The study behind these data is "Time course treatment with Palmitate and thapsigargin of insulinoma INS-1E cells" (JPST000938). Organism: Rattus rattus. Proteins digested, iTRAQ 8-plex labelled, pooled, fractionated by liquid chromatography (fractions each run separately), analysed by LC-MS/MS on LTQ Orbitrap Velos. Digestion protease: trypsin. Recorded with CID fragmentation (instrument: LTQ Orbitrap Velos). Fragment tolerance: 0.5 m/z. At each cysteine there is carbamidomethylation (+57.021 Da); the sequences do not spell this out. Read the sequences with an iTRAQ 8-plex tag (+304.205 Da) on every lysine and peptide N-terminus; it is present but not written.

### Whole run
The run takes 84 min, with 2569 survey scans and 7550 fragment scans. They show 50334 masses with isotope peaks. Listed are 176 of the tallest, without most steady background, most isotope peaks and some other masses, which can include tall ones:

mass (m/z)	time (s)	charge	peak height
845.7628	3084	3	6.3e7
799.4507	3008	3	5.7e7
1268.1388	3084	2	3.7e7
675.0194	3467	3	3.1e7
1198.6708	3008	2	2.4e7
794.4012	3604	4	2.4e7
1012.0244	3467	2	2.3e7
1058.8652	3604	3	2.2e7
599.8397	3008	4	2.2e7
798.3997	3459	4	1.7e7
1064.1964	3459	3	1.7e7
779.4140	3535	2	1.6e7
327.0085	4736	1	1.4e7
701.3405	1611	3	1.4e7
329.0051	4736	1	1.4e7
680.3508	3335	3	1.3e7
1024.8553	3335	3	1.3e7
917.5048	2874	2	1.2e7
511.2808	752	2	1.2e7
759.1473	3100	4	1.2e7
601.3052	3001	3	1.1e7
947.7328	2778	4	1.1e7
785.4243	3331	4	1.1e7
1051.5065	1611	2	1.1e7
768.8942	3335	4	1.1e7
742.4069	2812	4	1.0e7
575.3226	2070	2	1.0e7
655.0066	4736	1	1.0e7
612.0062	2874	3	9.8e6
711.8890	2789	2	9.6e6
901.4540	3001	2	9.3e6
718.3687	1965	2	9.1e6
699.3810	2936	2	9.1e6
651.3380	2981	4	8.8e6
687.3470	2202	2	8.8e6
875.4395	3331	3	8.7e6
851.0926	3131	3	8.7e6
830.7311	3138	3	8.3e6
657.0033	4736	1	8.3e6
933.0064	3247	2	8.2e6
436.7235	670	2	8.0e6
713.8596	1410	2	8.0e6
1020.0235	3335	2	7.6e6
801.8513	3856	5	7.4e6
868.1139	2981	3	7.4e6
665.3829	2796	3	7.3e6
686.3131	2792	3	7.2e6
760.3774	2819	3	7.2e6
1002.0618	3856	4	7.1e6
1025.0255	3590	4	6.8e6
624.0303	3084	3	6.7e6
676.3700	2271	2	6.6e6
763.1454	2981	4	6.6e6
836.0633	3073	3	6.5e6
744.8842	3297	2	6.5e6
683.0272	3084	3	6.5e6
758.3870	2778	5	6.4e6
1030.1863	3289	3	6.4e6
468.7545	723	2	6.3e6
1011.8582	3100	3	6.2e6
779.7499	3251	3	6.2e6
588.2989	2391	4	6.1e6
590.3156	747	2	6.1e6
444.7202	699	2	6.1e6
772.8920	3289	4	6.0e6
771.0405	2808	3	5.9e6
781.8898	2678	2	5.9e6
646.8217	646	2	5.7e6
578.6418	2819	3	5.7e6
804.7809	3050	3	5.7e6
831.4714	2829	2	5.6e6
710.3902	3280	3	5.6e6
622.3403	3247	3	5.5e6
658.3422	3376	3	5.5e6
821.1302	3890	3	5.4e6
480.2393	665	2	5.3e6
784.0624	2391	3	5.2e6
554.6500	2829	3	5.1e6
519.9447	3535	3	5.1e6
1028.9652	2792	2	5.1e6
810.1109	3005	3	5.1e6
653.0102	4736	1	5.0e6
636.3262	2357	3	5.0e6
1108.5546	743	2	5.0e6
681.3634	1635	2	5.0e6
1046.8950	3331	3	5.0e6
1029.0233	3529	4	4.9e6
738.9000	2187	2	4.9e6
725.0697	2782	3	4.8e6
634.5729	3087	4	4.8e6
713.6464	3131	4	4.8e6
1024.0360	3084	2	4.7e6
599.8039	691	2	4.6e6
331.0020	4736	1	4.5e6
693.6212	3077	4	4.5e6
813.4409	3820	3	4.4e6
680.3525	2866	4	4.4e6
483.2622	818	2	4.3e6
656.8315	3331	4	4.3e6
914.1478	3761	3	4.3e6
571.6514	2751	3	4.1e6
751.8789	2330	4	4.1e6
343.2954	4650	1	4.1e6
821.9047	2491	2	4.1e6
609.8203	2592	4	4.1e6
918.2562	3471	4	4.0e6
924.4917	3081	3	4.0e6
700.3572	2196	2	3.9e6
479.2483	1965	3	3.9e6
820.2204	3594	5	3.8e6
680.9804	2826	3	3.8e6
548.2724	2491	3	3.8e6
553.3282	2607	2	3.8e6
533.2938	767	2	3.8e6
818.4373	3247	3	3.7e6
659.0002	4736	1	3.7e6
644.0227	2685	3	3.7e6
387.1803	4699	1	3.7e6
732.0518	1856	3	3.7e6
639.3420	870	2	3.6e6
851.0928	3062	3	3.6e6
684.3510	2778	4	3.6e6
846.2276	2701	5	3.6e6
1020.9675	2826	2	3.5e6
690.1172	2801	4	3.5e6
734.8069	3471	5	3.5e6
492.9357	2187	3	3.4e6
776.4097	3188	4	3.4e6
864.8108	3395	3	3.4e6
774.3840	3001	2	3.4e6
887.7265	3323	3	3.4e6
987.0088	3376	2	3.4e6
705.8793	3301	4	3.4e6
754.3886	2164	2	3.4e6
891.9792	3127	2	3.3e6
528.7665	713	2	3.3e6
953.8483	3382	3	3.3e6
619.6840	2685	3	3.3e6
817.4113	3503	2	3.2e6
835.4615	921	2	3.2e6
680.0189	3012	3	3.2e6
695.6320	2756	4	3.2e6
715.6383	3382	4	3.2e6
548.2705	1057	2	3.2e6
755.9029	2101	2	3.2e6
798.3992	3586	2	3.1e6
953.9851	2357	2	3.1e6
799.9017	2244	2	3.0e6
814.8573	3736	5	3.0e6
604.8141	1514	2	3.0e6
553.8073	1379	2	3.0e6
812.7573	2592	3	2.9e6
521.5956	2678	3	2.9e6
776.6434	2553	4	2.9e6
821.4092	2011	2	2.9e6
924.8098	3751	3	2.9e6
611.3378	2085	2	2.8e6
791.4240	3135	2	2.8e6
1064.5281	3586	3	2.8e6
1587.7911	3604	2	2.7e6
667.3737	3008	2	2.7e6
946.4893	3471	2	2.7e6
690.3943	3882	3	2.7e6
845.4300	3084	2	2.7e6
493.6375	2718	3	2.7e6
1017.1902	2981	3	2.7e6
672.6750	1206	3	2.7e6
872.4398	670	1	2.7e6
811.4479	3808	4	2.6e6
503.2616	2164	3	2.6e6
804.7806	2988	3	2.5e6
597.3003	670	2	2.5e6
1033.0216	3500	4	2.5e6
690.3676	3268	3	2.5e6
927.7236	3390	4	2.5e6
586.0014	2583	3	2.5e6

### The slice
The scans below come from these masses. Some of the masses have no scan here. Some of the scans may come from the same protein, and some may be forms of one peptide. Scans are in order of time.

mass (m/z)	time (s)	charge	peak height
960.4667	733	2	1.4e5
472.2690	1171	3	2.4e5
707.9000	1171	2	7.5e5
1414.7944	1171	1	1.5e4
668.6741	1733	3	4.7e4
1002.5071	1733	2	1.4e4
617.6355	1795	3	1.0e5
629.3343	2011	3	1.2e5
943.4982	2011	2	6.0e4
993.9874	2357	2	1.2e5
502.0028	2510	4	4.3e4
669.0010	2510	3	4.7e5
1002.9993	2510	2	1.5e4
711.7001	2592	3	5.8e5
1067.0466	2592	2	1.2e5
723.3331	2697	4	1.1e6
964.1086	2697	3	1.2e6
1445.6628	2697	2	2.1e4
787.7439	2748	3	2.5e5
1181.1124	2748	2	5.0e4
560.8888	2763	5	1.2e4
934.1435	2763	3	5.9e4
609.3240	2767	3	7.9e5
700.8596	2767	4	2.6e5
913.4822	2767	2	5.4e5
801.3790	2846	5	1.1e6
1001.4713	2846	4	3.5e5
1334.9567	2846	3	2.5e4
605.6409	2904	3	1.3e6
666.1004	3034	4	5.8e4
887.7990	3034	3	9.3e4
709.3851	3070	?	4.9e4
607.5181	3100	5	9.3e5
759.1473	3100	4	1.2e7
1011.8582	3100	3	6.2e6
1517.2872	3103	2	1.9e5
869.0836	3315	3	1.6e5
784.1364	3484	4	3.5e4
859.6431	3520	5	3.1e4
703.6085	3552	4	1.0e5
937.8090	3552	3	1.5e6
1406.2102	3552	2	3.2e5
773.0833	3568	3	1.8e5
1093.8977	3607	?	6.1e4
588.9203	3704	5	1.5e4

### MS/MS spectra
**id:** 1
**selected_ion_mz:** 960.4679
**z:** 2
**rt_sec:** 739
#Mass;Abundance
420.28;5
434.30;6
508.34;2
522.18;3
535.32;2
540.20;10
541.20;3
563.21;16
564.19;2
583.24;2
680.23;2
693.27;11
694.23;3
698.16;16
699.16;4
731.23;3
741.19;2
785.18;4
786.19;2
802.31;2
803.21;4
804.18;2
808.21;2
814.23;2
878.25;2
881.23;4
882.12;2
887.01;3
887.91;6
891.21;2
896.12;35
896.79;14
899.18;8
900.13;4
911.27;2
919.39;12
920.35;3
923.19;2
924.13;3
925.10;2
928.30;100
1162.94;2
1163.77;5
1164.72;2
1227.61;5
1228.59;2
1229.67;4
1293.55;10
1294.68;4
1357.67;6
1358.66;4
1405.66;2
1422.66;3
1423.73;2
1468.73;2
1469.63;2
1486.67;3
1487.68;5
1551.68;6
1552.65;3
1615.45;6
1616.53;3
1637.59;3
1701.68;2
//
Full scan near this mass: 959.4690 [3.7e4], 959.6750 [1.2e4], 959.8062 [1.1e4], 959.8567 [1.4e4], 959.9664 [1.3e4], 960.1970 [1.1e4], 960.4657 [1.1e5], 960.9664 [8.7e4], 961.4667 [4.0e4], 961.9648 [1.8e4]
Fragment ions:
  508.34 y2
  693.27 y4
  1357.67 y10
  1486.67 y11
  563.21 b2
  731.23 b4
  878.25 b5
  1227.61 b8
  1468.73 y11-H2O
  535.32 a2
  564.19 b2 M+1
  694.23 y4 M+1
  1228.59 b8 M+1
  1358.66 y10 M+1
Possible peptides:
* EEPAM[Oxidation]SM[Oxidation]DANGK | 0.90

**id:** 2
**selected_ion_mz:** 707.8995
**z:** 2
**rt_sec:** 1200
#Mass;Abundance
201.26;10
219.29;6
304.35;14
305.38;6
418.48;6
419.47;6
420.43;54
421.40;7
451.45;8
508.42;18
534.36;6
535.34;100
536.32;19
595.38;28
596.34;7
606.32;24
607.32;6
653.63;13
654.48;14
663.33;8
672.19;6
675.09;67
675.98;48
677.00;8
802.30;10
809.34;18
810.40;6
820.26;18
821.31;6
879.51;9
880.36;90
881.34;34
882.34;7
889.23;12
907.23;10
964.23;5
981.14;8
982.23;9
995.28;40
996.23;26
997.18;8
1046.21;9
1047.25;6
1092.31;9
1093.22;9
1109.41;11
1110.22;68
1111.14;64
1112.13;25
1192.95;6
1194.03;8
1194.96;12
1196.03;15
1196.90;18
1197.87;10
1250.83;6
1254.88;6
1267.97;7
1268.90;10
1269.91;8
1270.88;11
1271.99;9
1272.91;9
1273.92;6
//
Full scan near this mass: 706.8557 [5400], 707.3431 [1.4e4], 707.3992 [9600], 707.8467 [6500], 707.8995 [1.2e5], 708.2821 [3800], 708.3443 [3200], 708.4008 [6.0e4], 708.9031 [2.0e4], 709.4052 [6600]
Fragment ions:
  451.45 y1
  508.42 y2
  595.38 y3
  809.34 y5
  880.36 y6
  995.28 y7
  420.43 b1
  535.34 b2
  606.32 b3
  820.26 b5
  907.23 b6
  802.30 b5-H2O
  879.51 a6
  421.40 b1 M+1
  536.32 b2 M+1
  596.34 y3 M+1
  607.32 b3 M+1
  810.40 y5 M+1
  821.31 b5 M+1
  881.34 y6 M+1
  996.23 y7 M+1
Possible peptides:
* DDATLSGK | 0.99

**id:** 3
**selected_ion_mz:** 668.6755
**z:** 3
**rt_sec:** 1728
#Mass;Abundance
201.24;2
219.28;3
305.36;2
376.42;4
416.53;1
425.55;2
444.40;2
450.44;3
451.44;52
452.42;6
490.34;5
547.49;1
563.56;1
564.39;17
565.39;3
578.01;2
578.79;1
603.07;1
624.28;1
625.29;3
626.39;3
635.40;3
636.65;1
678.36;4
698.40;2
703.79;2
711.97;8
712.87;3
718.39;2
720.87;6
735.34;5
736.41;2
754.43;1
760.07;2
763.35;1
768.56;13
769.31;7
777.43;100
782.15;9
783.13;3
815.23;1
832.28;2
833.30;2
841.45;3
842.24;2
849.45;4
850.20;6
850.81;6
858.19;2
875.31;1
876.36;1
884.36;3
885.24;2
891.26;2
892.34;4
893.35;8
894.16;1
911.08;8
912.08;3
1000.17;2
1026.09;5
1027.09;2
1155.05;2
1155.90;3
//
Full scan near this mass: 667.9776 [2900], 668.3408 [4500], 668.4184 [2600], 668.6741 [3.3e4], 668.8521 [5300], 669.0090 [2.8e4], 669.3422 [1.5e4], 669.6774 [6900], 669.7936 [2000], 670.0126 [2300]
Fragment ions:
  451.44 y1
  564.39 y2
  678.36 y3
  735.34 y4
  849.45 y5
  490.34 b2
  782.15 b4
  911.08 b5
  720.87 b10++
  777.43 b11++
  718.39 y4-NH3
  893.35 b5-H2O
  626.39 b8-H2O++
  768.56 b11-H2O++
  625.29 a3
  452.42 y1 M+1
  565.39 y2 M+1
  736.41 y4 M+1
  783.13 b4 M+1
  894.16 b5-H2O M+1
  912.08 b5 M+1
Possible peptides:
* ANYEEDENGNIK | 0.99

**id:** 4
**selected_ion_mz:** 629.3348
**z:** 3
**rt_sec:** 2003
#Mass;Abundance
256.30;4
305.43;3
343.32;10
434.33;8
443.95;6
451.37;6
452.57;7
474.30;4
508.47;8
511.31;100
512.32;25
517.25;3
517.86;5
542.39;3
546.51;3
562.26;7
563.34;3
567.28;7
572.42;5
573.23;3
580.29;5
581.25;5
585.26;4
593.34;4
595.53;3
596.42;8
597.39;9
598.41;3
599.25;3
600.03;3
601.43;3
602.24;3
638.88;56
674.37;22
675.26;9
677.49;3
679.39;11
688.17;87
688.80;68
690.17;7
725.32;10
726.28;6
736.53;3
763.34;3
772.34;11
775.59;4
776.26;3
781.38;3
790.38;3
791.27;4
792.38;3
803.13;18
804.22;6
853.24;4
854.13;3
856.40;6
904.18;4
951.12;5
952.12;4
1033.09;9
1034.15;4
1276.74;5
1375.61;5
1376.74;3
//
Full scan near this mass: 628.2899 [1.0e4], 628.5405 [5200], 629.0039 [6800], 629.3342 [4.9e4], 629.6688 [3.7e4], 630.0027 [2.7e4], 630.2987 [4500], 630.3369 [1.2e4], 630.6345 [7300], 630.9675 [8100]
Fragment ions:
  343.32 y3
  511.31 y5
  725.32 y7
  542.39 y10++
  434.33 b1
  562.26 b2
  803.13 b4
  581.25 b7++
  1276.74 b8
  638.88 b8++
  1375.61 b9
  688.17 b9++
  772.34 b11++
  856.40 b13++
  593.34 y6-NH3
  597.39 y11-H2O++
  679.39 b9-H2O++
  512.32 y5 M+1
  563.34 b2 M+1
  726.28 y7 M+1
  804.22 b4 M+1
  1376.74 b9 M+1
Possible peptides:
* EQLQTEQDVPAPAR | 0.99

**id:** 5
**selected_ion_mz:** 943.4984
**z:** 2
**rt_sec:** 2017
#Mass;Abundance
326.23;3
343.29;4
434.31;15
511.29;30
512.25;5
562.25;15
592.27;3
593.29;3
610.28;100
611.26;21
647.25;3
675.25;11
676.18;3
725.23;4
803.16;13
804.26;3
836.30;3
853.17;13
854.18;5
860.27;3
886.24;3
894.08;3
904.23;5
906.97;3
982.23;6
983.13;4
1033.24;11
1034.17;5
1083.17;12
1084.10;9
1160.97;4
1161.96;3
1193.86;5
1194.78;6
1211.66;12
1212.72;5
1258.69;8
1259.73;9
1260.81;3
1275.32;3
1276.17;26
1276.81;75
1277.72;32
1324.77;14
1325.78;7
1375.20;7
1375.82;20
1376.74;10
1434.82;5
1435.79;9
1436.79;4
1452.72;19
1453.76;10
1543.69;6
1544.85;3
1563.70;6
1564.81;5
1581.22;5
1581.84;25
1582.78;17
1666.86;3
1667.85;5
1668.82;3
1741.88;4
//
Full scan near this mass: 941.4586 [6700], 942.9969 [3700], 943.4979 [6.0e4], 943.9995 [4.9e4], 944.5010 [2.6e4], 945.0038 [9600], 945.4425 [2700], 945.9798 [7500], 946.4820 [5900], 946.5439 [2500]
The same neutral mass as scan 4, in a different charge state and at about the same time. Recurring here: that scan's b1, b2, b4, b8, b9, y3, y5 and y7.
Fragment ions:
  343.29 y3
  511.29 y5
  610.28 y6
  725.23 y7
  853.17 y8
  1211.66 y11
  1324.77 y12
  1452.72 y13
  434.31 b1
  562.25 b2
  675.25 b3
  803.16 b4
  1033.24 b6
  1276.81 b8
  1375.82 b9
  1543.69 b11
  326.23 y3-NH3
  592.27 y6-H2O
  836.30 y8-NH3
  1434.82 y13-H2O
  1435.79 y13-NH3
  886.24 b5-H2O
  1258.69 b8-H2O
  1259.73 b8-NH3
  647.25 a3
  512.25 y5 M+1
  611.26 y6 M+1
  676.18 b3 M+1
  804.26 b4 M+1
  854.18 y8 M+1
  1034.17 b6 M+1
  1212.72 y11 M+1
  1260.81 b8-NH3 M+1
  1277.72 b8 M+1
  1325.78 y12 M+1
  1376.74 b9 M+1
  1436.79 y13-NH3 M+1
  1453.76 y13 M+1
  1544.85 b11 M+1
Possible peptides:
* EQLQTEQDVPAPAR | 0.99

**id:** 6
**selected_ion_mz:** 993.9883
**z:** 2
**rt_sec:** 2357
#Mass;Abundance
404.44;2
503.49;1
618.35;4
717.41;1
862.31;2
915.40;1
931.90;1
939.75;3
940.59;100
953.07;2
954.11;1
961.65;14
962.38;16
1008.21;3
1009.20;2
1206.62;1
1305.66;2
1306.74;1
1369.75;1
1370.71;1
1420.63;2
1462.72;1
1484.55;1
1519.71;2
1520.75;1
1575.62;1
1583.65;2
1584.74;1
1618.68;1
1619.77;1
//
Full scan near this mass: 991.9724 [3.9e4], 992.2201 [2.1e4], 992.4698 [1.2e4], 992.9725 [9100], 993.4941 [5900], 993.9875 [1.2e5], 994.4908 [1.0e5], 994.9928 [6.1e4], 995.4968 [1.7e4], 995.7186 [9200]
Fragment ions:
  1583.65 y13
  404.44 b1
  618.35 b3
  961.65 b6-H2O
  962.38 b6-NH3
  1584.74 y13 M+1
Possible peptides:
* VVDVM[Oxidation]DNSQQQTFR | 0.90

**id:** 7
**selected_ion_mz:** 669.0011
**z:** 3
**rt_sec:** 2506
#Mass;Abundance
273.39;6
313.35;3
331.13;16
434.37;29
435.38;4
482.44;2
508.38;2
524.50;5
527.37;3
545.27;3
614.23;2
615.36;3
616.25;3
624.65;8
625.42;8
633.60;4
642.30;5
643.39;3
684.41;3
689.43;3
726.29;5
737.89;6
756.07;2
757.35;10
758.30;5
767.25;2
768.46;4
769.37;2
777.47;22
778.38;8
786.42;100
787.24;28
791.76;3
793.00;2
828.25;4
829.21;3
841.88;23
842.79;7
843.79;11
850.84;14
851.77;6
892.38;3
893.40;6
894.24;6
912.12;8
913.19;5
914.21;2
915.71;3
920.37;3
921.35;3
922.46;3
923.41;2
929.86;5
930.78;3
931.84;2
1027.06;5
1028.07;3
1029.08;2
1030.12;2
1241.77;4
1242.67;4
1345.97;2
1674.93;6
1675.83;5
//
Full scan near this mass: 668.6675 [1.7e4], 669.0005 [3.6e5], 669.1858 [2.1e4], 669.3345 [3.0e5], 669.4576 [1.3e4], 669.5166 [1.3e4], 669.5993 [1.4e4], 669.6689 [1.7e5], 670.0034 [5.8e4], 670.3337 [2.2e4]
Fragment ions:
  331.13 y2
  545.27 y4
  273.39 y4++
  624.65 y10++
  689.43 y11++
  737.89 y12++
  786.42 y13++
  434.37 b1
  1674.93 b12
  527.37 y4-H2O
  642.30 y5-H2O
  777.47 y13-H2O++
  757.35 b4 or y6-H2O
  435.38 b1 M+1
  1675.83 b12 M+1
Possible peptides:
* EPPEAIW[Dioxidation]ADDVDRR | 0.90

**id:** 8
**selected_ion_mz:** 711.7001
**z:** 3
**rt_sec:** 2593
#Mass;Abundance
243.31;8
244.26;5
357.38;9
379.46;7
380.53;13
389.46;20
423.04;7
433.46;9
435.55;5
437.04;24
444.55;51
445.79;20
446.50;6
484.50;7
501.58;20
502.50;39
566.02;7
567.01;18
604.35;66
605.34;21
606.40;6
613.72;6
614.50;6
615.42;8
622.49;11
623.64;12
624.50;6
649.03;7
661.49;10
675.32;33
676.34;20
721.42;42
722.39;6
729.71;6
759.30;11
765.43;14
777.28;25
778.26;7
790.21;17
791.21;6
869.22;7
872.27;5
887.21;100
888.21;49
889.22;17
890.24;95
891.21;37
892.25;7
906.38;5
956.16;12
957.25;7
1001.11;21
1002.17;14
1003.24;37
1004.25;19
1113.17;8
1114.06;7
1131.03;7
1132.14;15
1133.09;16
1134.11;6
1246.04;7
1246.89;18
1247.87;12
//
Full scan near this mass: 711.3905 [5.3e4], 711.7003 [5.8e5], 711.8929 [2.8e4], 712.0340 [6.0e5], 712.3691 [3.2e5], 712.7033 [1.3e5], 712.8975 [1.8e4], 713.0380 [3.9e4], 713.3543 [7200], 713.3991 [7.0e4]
Fragment ions:
  604.35 y5
  675.32 y6
  790.21 y7
  887.21 y8
  444.55 y8++
  1001.11 y9
  501.58 y9++
  622.49 y11++
  777.28 b4
  890.24 b5
  1003.24 b6
  623.64 b8++
  765.43 b11++
  906.38 b14++
  759.30 b4-H2O
  872.27 b5-H2O
  605.34 y5 M+1
  778.26 b4 M+1
  791.21 y7 M+1
  888.21 y8 M+1
  891.21 b5 M+1
  1002.17 y9 M+1
  1004.25 b6 M+1
Possible peptides:
* QENTIIENPDAPQGFR | 0.99

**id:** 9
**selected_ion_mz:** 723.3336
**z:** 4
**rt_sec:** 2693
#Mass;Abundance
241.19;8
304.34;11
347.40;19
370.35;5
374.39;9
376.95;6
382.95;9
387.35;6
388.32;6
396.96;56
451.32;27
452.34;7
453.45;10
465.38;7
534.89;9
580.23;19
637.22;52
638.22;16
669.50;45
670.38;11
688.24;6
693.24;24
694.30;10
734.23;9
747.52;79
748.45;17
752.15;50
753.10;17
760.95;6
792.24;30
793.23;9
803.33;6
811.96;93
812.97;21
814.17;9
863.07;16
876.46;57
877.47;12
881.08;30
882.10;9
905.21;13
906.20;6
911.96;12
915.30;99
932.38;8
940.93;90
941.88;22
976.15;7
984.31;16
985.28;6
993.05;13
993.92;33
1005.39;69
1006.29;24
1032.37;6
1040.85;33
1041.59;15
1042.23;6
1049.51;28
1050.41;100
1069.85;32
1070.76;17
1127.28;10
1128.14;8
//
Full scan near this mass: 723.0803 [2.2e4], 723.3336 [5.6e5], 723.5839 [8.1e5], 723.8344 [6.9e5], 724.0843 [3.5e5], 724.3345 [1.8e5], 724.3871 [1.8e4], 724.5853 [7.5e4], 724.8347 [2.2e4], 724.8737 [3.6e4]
Fragment ions:
  451.32 y3
  580.23 y4
  637.22 y5
  752.15 y6
  881.08 y7
  911.96 y15++
  465.38 b1
  693.24 b3
  792.24 b4
  905.21 b5
  534.89 b6++
  669.50 b8++
  747.52 b10++
  811.96 b11++
  876.46 b12++
  940.93 b13++
  1005.39 b14++
  1069.85 b15++
  1127.28 b16++
  915.30 b20+++
  734.23 y6-H2O
  1050.41 y17++ or b6-H2O
  452.34 y3 M+1
  638.22 y5 M+1
  694.30 b3 M+1
  753.10 y6 M+1
  793.23 b4 M+1
  882.10 y7 M+1
  906.20 b5 M+1
Possible peptides:
* CNNVLYIRGVEEEEEDGEM[Oxidation]RE | 0.99

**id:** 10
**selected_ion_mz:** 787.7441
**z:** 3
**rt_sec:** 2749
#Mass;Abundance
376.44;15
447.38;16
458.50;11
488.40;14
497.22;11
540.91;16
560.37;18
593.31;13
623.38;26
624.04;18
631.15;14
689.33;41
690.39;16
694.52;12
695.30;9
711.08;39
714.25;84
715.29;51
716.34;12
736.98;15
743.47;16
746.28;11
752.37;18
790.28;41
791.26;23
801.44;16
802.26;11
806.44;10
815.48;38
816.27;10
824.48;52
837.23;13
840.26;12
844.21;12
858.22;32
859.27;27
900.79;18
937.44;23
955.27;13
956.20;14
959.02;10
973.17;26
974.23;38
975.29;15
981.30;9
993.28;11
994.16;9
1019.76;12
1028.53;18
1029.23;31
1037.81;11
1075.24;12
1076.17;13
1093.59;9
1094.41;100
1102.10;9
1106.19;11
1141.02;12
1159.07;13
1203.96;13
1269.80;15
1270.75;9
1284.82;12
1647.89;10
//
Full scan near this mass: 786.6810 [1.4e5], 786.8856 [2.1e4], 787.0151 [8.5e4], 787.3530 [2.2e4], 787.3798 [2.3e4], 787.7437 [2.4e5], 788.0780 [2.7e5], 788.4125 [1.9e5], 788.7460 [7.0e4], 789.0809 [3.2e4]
Fragment ions:
  714.25 y6
  801.44 y7
  858.22 y8
  973.17 y9
  837.23 y16++
  993.28 y19++
  560.37 b3
  689.33 b4
  790.28 b5
  974.23 b7
  1075.24 b8
  631.15 b10++
  752.37 b12++
  824.48 b14++
  937.44 b16++
  981.30 b17++
  1037.81 b18++
  1094.41 b19++
  840.26 y8-H2O
  955.27 y9-H2O
  743.47 b12-H2O++
  815.48 b14-H2O++
  1028.53 b18-H2O++
  694.52 y13++ or b11++
  690.39 b4 M+1
  715.29 y6 M+1
  791.26 b5 M+1
  802.26 y7 M+1
  975.29 b7 M+1
Possible peptides:
* AALETPSTQGQDGSPESLIR | 0.99

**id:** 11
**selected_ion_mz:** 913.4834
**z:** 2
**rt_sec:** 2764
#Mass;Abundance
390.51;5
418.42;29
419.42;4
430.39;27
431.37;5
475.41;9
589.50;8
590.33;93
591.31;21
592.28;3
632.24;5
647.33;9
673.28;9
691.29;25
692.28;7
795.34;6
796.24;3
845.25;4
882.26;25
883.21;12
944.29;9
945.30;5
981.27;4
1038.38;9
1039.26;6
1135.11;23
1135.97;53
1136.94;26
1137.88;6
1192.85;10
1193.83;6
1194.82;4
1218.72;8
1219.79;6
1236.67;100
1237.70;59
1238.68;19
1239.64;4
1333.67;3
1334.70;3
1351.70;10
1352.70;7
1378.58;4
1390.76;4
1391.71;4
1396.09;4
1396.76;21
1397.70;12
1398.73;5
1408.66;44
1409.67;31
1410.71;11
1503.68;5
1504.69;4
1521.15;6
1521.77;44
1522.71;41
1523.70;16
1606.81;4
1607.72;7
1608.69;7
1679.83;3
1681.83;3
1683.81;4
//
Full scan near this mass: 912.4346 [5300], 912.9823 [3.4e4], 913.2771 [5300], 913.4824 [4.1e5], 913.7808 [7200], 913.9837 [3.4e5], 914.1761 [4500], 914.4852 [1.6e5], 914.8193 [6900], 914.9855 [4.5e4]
Fragment ions:
  430.39 y4
  632.24 y6
  795.34 y7
  882.26 y8
  1038.38 y10
  1135.97 y11
  1236.67 y12
  1351.70 y13
  1408.66 y14
  418.42 b1
  475.41 b2
  590.33 b3
  691.29 b4
  1396.76 b11
  1218.72 y12-H2O
  1333.67 y13-H2O
  1390.76 y14-H2O
  1391.71 y14-NH3
  673.28 b4-H2O
  1378.58 b11-H2O
  390.51 a1
  419.42 b1 M+1
  431.37 y4 M+1
  591.31 b3 M+1
  692.28 b4 M+1
  796.24 y7 M+1
  883.21 y8 M+1
  1039.26 y10 M+1
  1136.94 y11 M+1
  1219.79 y12-H2O M+1
  1237.70 y12 M+1
  1352.70 y13 M+1
  1397.70 b11 M+1
  1409.67 y14 M+1
Possible peptides:
* LGDTPGVSYSDIAAR | 0.99

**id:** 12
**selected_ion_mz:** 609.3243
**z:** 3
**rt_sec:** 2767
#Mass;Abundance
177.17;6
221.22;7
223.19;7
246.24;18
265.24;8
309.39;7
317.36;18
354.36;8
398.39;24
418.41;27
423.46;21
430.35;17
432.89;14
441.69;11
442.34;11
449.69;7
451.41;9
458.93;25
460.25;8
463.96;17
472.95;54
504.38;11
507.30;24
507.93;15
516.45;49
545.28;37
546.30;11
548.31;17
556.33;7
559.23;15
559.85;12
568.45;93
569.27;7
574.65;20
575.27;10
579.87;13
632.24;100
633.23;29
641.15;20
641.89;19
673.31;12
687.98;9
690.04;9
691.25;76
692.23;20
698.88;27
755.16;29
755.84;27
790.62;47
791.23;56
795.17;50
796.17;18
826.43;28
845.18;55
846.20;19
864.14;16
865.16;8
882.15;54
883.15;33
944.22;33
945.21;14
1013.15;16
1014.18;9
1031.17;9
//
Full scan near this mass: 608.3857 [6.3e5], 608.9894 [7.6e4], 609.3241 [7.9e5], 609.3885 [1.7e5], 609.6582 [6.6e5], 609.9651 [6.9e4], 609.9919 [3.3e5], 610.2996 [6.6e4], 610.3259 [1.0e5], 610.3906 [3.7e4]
The same neutral mass as scan 11, in a different charge state and at about the same time. Shared peaks include scan 11's b4, y4, y6, y7 and y8.
Fragment ions:
  430.35 y4
  545.28 y5
  632.24 y6
  795.17 y7
  398.39 y7++
  882.15 y8
  441.69 y8++
  568.45 y11++
  691.25 b4
  845.18 b6
  944.22 b7
  472.95 b7++
  516.45 b8++
  641.15 b10++
  698.88 b11++
  755.16 b12++
  791.23 b13++
  826.43 b14++
  673.31 b4-H2O
  507.30 b8-H2O++
  546.30 y5 M+1
  633.23 y6 M+1
  692.23 b4 M+1
  796.17 y7 M+1
  846.20 b6 M+1
  883.15 y8 M+1
  945.21 b7 M+1
Possible peptides:
* LGDTPGVSYSDIAAR | 0.99

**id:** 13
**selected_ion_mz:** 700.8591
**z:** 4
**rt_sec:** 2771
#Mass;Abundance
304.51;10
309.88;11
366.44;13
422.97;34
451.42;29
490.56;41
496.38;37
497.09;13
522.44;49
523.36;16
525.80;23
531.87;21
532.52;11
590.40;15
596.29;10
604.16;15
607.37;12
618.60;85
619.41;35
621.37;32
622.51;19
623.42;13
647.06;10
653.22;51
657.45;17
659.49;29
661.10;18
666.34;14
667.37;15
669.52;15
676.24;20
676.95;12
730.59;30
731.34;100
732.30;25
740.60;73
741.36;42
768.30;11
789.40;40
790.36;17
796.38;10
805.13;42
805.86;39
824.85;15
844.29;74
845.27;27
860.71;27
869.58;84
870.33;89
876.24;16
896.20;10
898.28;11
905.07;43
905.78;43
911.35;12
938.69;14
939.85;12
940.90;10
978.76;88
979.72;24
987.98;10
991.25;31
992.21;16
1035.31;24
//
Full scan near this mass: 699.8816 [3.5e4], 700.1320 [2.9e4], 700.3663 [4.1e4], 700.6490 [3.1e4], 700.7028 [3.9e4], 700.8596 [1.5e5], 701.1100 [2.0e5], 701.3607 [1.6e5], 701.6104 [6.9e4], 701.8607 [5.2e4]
Fragment ions:
  607.37 y2
  525.80 y7++
  676.24 y10++
  451.42 y10+++
  740.60 y11++
  805.13 y12++
  870.33 y13++
  905.78 y14++
  604.16 y14+++
  978.76 y15++
  653.22 y15+++
  1035.31 y16++
  731.34 b4
  844.29 b5
  911.35 b14++
  732.30 b4 M+1
  845.27 b5 M+1
Possible peptides:
* QNALLFAEEEDGEAGAEDKR | 0.99

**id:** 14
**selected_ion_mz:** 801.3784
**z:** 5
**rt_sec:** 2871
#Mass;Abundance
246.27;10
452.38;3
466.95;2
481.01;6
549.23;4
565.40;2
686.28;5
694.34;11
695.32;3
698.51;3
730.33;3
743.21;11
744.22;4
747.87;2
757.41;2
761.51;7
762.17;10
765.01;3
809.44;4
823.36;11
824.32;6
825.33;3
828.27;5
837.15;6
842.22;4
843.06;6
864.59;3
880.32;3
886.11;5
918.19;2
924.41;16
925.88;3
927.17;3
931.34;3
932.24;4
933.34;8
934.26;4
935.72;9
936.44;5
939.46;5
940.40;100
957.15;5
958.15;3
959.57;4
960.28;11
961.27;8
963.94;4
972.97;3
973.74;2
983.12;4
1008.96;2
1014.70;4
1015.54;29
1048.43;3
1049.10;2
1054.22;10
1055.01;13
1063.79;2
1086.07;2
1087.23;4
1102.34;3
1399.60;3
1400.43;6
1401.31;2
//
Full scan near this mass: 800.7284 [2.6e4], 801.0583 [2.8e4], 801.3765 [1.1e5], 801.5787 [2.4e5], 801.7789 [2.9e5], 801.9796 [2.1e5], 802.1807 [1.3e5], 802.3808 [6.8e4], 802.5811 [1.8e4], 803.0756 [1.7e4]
Fragment ions:
  246.27 y2
  549.23 y5
  686.28 y6
  743.21 y7
  565.40 b2
  694.34 b3
  823.36 b4
  960.28 b5
  924.41 b23+++
  940.40 y9-NH3
  695.32 b3 M+1
  744.22 y7 M+1
  961.27 b5 M+1
Possible peptides:
* FLEEHPGGEEVLREQAGGDATENFEDVGHSTDAR | 0.99

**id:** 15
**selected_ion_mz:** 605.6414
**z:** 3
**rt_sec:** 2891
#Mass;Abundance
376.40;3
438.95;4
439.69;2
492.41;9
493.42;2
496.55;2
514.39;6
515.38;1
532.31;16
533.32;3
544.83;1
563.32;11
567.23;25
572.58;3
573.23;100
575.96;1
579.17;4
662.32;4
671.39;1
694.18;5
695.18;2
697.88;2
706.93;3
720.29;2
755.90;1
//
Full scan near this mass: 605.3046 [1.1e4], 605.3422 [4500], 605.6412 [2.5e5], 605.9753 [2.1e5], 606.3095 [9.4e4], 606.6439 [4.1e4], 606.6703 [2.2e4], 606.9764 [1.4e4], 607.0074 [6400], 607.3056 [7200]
Fragment ions: no assignments
Possible peptides: not identified

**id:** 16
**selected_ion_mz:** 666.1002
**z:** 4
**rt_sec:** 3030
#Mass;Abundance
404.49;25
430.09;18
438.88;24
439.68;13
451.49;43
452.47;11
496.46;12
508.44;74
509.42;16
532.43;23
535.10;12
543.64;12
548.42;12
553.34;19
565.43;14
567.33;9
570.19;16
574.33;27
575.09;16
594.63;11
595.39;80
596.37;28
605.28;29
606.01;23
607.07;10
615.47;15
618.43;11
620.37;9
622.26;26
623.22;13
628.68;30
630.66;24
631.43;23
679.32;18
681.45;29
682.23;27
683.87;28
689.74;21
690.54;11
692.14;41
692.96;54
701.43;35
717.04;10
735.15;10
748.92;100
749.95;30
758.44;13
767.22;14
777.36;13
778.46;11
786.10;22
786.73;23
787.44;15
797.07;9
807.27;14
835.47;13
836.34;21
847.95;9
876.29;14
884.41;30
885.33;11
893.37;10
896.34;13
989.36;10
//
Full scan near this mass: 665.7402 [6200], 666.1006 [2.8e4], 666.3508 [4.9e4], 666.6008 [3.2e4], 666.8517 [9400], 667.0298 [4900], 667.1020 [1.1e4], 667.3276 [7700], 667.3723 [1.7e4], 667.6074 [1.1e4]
Fragment ions:
  451.49 y1
  508.44 y2
  595.39 y3
  574.33 y9++
  681.45 y11++
  717.04 y12++
  797.07 y13++
  532.43 b2
  701.43 b9++
  786.73 b11++
  748.92 b10-H2O++
  884.41 b13-H2O++
  404.49 b1 or b4++
  452.47 y1 M+1
  509.42 y2 M+1
  596.37 y3 M+1
Possible peptides:
* VQFQDM[Oxidation]CATIGVDPLASGK | 0.99

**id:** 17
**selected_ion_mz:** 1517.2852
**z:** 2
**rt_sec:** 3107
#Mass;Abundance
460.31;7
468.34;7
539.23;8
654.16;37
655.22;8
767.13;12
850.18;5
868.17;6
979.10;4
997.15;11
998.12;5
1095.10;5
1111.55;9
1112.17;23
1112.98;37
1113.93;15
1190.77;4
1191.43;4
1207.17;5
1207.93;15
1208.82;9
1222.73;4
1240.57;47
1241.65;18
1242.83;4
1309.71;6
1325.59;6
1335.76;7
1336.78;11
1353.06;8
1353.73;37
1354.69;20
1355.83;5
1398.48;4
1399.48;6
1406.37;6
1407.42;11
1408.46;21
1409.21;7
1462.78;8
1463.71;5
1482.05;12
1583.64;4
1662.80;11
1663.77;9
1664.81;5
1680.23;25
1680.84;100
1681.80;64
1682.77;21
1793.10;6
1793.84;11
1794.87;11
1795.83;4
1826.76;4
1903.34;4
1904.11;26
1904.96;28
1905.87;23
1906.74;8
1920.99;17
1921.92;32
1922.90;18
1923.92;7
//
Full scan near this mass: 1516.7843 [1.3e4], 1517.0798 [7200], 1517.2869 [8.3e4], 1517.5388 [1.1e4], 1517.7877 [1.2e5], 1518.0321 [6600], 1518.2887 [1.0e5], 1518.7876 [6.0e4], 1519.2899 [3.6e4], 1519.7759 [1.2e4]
Fragment ions:
  460.31 y4
  1207.93 y8
  1336.78 y9
  1583.64 y11
  1680.84 y12
  1793.84 y13
  1921.92 y14
  468.34 b1
  539.23 b2
  654.16 b3
  767.13 b4
  1240.57 b8
  1353.73 b9
  1826.76 b13
  1662.80 y12-H2O
  1904.11 y14-H2O
  1222.73 b8-H2O
  1335.76 b9-H2O
  1325.59 a9
  655.22 b3 M+1
  1208.82 y8 M+1
  1241.65 b8 M+1
  1354.69 b9 M+1
  1663.77 y12-H2O M+1
  1681.80 y12 M+1
  1794.87 y13 M+1
  1904.96 y14-H2O M+1
  1922.90 y14 M+1
Possible peptides:
* YADLTEDQLPSCESLKDTIAR | 0.99

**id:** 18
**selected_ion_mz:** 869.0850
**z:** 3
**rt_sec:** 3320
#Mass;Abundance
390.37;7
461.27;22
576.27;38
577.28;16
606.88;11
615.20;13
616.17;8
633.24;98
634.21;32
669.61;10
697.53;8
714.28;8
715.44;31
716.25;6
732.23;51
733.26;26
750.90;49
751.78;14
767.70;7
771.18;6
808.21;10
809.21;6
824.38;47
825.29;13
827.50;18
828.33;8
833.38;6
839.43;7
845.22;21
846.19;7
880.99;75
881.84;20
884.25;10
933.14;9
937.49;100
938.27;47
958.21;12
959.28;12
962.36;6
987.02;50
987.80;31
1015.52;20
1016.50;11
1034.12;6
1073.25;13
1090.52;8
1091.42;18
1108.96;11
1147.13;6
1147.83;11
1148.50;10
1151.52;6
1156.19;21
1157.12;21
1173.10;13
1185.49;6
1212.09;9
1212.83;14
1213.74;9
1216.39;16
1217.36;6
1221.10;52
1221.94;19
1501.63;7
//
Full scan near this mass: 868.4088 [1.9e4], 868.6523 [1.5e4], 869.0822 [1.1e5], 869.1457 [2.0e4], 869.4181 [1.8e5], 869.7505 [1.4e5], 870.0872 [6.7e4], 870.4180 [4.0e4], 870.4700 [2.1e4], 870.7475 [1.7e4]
Fragment ions:
  461.27 y4
  576.27 y5
  633.24 y6
  732.23 y7
  697.53 y13++
  606.88 b7++
  750.90 b10++
  880.99 b12++
  937.49 b13++
  987.02 b14++
  1015.52 b15++
  1073.25 b16++
  1108.96 b17++
  1216.39 b19++
  615.20 y6-H2O
  714.28 y7-H2O
  824.38 b4 or b11++
  577.28 y5 M+1
  634.21 y6 M+1
  733.26 y7 M+1
Possible peptides:
* QM[Dioxidation]EVCEVCGAFLIVGDAQSR | 0.40

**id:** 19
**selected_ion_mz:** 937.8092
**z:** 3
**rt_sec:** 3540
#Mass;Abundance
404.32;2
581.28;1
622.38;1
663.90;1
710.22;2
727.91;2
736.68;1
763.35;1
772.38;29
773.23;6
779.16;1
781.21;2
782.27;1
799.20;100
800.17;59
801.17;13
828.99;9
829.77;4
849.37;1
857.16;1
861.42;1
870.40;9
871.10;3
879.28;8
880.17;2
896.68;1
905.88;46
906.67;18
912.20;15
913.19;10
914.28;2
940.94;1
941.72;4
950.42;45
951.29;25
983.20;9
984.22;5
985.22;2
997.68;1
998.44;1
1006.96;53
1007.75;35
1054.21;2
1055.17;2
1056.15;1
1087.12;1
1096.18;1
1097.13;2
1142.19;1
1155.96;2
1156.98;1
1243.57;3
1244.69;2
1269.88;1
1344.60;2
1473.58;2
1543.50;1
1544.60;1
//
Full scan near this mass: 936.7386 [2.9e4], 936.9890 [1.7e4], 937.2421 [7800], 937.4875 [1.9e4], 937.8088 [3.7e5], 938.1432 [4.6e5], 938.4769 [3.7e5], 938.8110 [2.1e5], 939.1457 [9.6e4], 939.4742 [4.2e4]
Fragment ions:
  799.20 y7
  912.20 y8
  983.20 y9
  1054.21 y10
  772.38 b11++
  828.99 b12++
  879.28 b13++
  950.42 b15++
  1006.96 b16++
  781.21 y7-H2O
  870.40 b13-H2O++
  905.88 b14-H2O++
  782.27 y7-H2O M+1
  800.17 y7 M+1
  913.19 y8 M+1
  984.22 y9 M+1
Possible peptides:
* VSCSDNEFTQALTAAIPPESLTR | 0.90

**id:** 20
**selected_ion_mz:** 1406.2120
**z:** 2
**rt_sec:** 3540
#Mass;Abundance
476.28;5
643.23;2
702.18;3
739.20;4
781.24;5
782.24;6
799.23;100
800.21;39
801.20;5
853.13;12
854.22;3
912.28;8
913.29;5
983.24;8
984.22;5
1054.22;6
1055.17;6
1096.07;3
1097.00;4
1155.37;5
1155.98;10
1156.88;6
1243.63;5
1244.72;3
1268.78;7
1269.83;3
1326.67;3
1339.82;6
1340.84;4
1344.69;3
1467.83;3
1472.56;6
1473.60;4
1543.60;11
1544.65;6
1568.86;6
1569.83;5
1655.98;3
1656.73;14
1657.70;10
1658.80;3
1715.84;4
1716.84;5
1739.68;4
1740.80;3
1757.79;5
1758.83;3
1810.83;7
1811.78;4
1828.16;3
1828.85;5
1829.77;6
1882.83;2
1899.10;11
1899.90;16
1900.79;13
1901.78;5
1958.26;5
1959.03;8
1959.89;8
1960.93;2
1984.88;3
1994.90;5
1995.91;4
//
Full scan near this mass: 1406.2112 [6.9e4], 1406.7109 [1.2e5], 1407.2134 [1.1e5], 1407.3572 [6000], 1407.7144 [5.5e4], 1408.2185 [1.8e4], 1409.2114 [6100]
The same neutral mass as scan 19, in a different charge state and at about the same time. The peaks in common include that scan's y7, y8 and y9.
Fragment ions:
  476.28 y4
  702.18 y6
  799.23 y7
  912.28 y8
  983.24 y9
  1268.78 y12
  1339.82 y13
  1467.83 y14
  1568.86 y15
  1715.84 y16
  1959.03 y18
  853.13 b5
  1243.63 b8
  1344.69 b9
  1472.56 b10
  1543.60 b11
  1656.73 b12
  1757.79 b13
  1828.85 b14
  1899.90 b15
  782.24 y7-NH3
  1326.67 b9-H2O
  1739.68 b13-H2O
  1810.83 b14-H2O
  1882.83 b15-NH3
  1994.90 b16-H2O
  1984.88 a16
  800.21 y7 M+1
  854.22 b5 M+1
  913.29 y8 M+1
  984.22 y9 M+1
  1244.72 b8 M+1
  1269.83 y12 M+1
  1340.84 y13 M+1
  1473.60 b10 M+1
  1544.65 b11 M+1
  1569.83 y15 M+1
  1657.70 b12 M+1
  1716.84 y16 M+1
  1758.83 b13 M+1
  1829.77 b14 M+1
  1900.79 b15 M+1
  1959.89 y18 M+1
Possible peptides:
* VSCSDNEFTQALTAAIPPESLTR | 0.99

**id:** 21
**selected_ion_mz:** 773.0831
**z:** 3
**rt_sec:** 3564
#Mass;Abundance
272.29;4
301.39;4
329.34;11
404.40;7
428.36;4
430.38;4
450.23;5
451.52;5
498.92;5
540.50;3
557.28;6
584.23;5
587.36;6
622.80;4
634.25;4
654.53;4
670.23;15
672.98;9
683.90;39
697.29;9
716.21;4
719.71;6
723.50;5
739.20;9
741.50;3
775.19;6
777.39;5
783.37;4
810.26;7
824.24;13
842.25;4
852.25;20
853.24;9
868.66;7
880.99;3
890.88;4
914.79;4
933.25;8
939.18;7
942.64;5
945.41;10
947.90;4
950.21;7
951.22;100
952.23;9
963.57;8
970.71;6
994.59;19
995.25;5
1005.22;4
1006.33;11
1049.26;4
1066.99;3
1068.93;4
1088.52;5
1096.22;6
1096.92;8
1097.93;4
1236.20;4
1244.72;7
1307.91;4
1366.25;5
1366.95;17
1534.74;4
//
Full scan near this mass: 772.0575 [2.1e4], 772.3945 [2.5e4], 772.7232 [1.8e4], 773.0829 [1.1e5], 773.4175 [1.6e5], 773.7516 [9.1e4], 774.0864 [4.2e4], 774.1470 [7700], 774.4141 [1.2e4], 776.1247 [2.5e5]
Fragment ions: no assignments
Possible peptides: no peptide assigned

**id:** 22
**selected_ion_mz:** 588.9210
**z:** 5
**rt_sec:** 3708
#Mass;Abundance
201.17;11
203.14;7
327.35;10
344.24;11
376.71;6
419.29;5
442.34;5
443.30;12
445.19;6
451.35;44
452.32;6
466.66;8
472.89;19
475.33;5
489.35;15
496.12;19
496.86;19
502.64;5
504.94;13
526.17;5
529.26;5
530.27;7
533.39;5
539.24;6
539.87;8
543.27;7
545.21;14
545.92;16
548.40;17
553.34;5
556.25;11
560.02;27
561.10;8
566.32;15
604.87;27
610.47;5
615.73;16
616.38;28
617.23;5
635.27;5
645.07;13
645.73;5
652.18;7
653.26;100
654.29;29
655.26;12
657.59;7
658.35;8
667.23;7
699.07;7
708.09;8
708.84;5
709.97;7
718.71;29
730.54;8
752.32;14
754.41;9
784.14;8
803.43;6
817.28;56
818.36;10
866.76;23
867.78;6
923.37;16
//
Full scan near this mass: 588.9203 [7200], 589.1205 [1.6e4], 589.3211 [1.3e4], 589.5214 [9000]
Fragment ions:
  451.35 y1
  566.32 y2
  653.26 y3
  327.35 y3++
  752.32 y4
  376.71 y4++
  504.94 y6++
  604.87 y8++
  718.71 y10++
  754.41 y11++
  442.34 b1
  560.02 b7++
  616.38 b8++
  817.28 b12++
  866.76 b13++
  923.37 b14++
  635.27 y3-H2O
  548.40 y7++ or y2-H2O
  452.32 y1 M+1
  654.29 y3 M+1
Possible peptides:
* HIN[Deamidated]DSVFLTTAEVISQQVSDK | 0.85

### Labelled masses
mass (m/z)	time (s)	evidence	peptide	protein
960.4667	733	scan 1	EEPAM[Oxidation]SM[Oxidation]DANGK	Copb2
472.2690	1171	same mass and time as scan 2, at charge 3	DDATLSGK	Pdap1
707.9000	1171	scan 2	DDATLSGK	Pdap1
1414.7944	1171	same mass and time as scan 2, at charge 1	DDATLSGK	Pdap1
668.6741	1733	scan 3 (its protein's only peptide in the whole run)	ANYEEDENGNIK	Mphosph6 (rests on one peptide)
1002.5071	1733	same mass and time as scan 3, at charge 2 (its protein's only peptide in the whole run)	ANYEEDENGNIK	Mphosph6 (rests on one peptide)
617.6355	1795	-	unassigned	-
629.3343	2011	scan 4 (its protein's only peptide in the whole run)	EQLQTEQDVPAPAR	Rnf170 (rests on one peptide)
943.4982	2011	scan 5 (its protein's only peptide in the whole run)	EQLQTEQDVPAPAR	Rnf170 (rests on one peptide)
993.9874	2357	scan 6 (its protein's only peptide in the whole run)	VVDVM[Oxidation]DNSQQQTFR	Wdhd1 (rests on one peptide)
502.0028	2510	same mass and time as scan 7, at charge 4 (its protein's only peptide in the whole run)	EPPEAIW[Dioxidation]ADDVDRR	Pklr (rests on one peptide)
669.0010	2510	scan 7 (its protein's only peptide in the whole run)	EPPEAIW[Dioxidation]ADDVDRR	Pklr (rests on one peptide)
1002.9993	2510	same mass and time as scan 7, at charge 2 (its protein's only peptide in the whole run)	EPPEAIW[Dioxidation]ADDVDRR	Pklr (rests on one peptide)
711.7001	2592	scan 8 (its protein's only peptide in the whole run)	QENTIIENPDAPQGFR	Arfgef3 (rests on one peptide)
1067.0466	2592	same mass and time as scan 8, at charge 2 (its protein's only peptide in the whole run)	QENTIIENPDAPQGFR	Arfgef3 (rests on one peptide)
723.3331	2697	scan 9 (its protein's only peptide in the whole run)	CNNVLYIRGVEEEEEDGEM[Oxidation]RE	Snrpf (rests on one peptide)
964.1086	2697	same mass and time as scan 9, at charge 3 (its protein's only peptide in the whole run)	CNNVLYIRGVEEEEEDGEM[Oxidation]RE	Snrpf (rests on one peptide)
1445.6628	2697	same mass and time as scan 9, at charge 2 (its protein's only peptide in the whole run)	CNNVLYIRGVEEEEEDGEM[Oxidation]RE	Snrpf (rests on one peptide)
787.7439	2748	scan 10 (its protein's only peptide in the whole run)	AALETPSTQGQDGSPESLIR	Cul9 (rests on one peptide)
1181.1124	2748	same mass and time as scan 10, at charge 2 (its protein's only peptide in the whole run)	AALETPSTQGQDGSPESLIR	Cul9 (rests on one peptide)
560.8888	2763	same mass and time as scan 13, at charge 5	QNALLFAEEEDGEAGAEDKR	Vgf
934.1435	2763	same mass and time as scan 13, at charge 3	QNALLFAEEEDGEAGAEDKR	Vgf
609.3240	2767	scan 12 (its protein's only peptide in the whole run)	LGDTPGVSYSDIAAR	Vps16 (rests on one peptide)
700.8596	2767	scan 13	QNALLFAEEEDGEAGAEDKR	Vgf
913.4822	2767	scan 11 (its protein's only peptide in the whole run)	LGDTPGVSYSDIAAR	Vps16 (rests on one peptide)
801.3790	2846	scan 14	FLEEHPGGEEVLREQAGGDATENFEDVGHSTDAR	Cyb5a
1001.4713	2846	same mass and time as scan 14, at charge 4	FLEEHPGGEEVLREQAGGDATENFEDVGHSTDAR	Cyb5a
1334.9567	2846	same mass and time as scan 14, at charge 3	FLEEHPGGEEVLREQAGGDATENFEDVGHSTDAR	Cyb5a
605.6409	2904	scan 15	unassigned	-
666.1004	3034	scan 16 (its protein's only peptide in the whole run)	VQFQDM[Oxidation]CATIGVDPLASGK	Snf8 (rests on one peptide)
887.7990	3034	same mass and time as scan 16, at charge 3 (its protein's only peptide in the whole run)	VQFQDM[Oxidation]CATIGVDPLASGK	Snf8 (rests on one peptide)
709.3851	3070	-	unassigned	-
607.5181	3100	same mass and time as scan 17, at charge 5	YADLTEDQLPSCESLKDTIAR	Pgam1
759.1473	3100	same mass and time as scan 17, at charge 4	YADLTEDQLPSCESLKDTIAR	Pgam1
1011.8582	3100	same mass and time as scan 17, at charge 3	YADLTEDQLPSCESLKDTIAR	Pgam1
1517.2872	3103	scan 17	YADLTEDQLPSCESLKDTIAR	Pgam1
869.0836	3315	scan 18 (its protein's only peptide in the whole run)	QM[Dioxidation]EVCEVCGAFLIVGDAQSR (only a guess)	Luc7l3, if the peptide is right (rests on one peptide)
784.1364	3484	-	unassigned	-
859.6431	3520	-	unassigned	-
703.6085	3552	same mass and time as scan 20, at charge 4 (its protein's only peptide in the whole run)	VSCSDNEFTQALTAAIPPESLTR	Immt (rests on one peptide)
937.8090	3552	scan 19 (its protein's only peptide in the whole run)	VSCSDNEFTQALTAAIPPESLTR	Immt (rests on one peptide)
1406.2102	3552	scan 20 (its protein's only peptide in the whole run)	VSCSDNEFTQALTAAIPPESLTR	Immt (rests on one peptide)
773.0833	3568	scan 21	unassigned	-
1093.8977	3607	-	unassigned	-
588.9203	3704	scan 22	HIN[Deamidated]DSVFLTTAEVISQQVSDK	Me1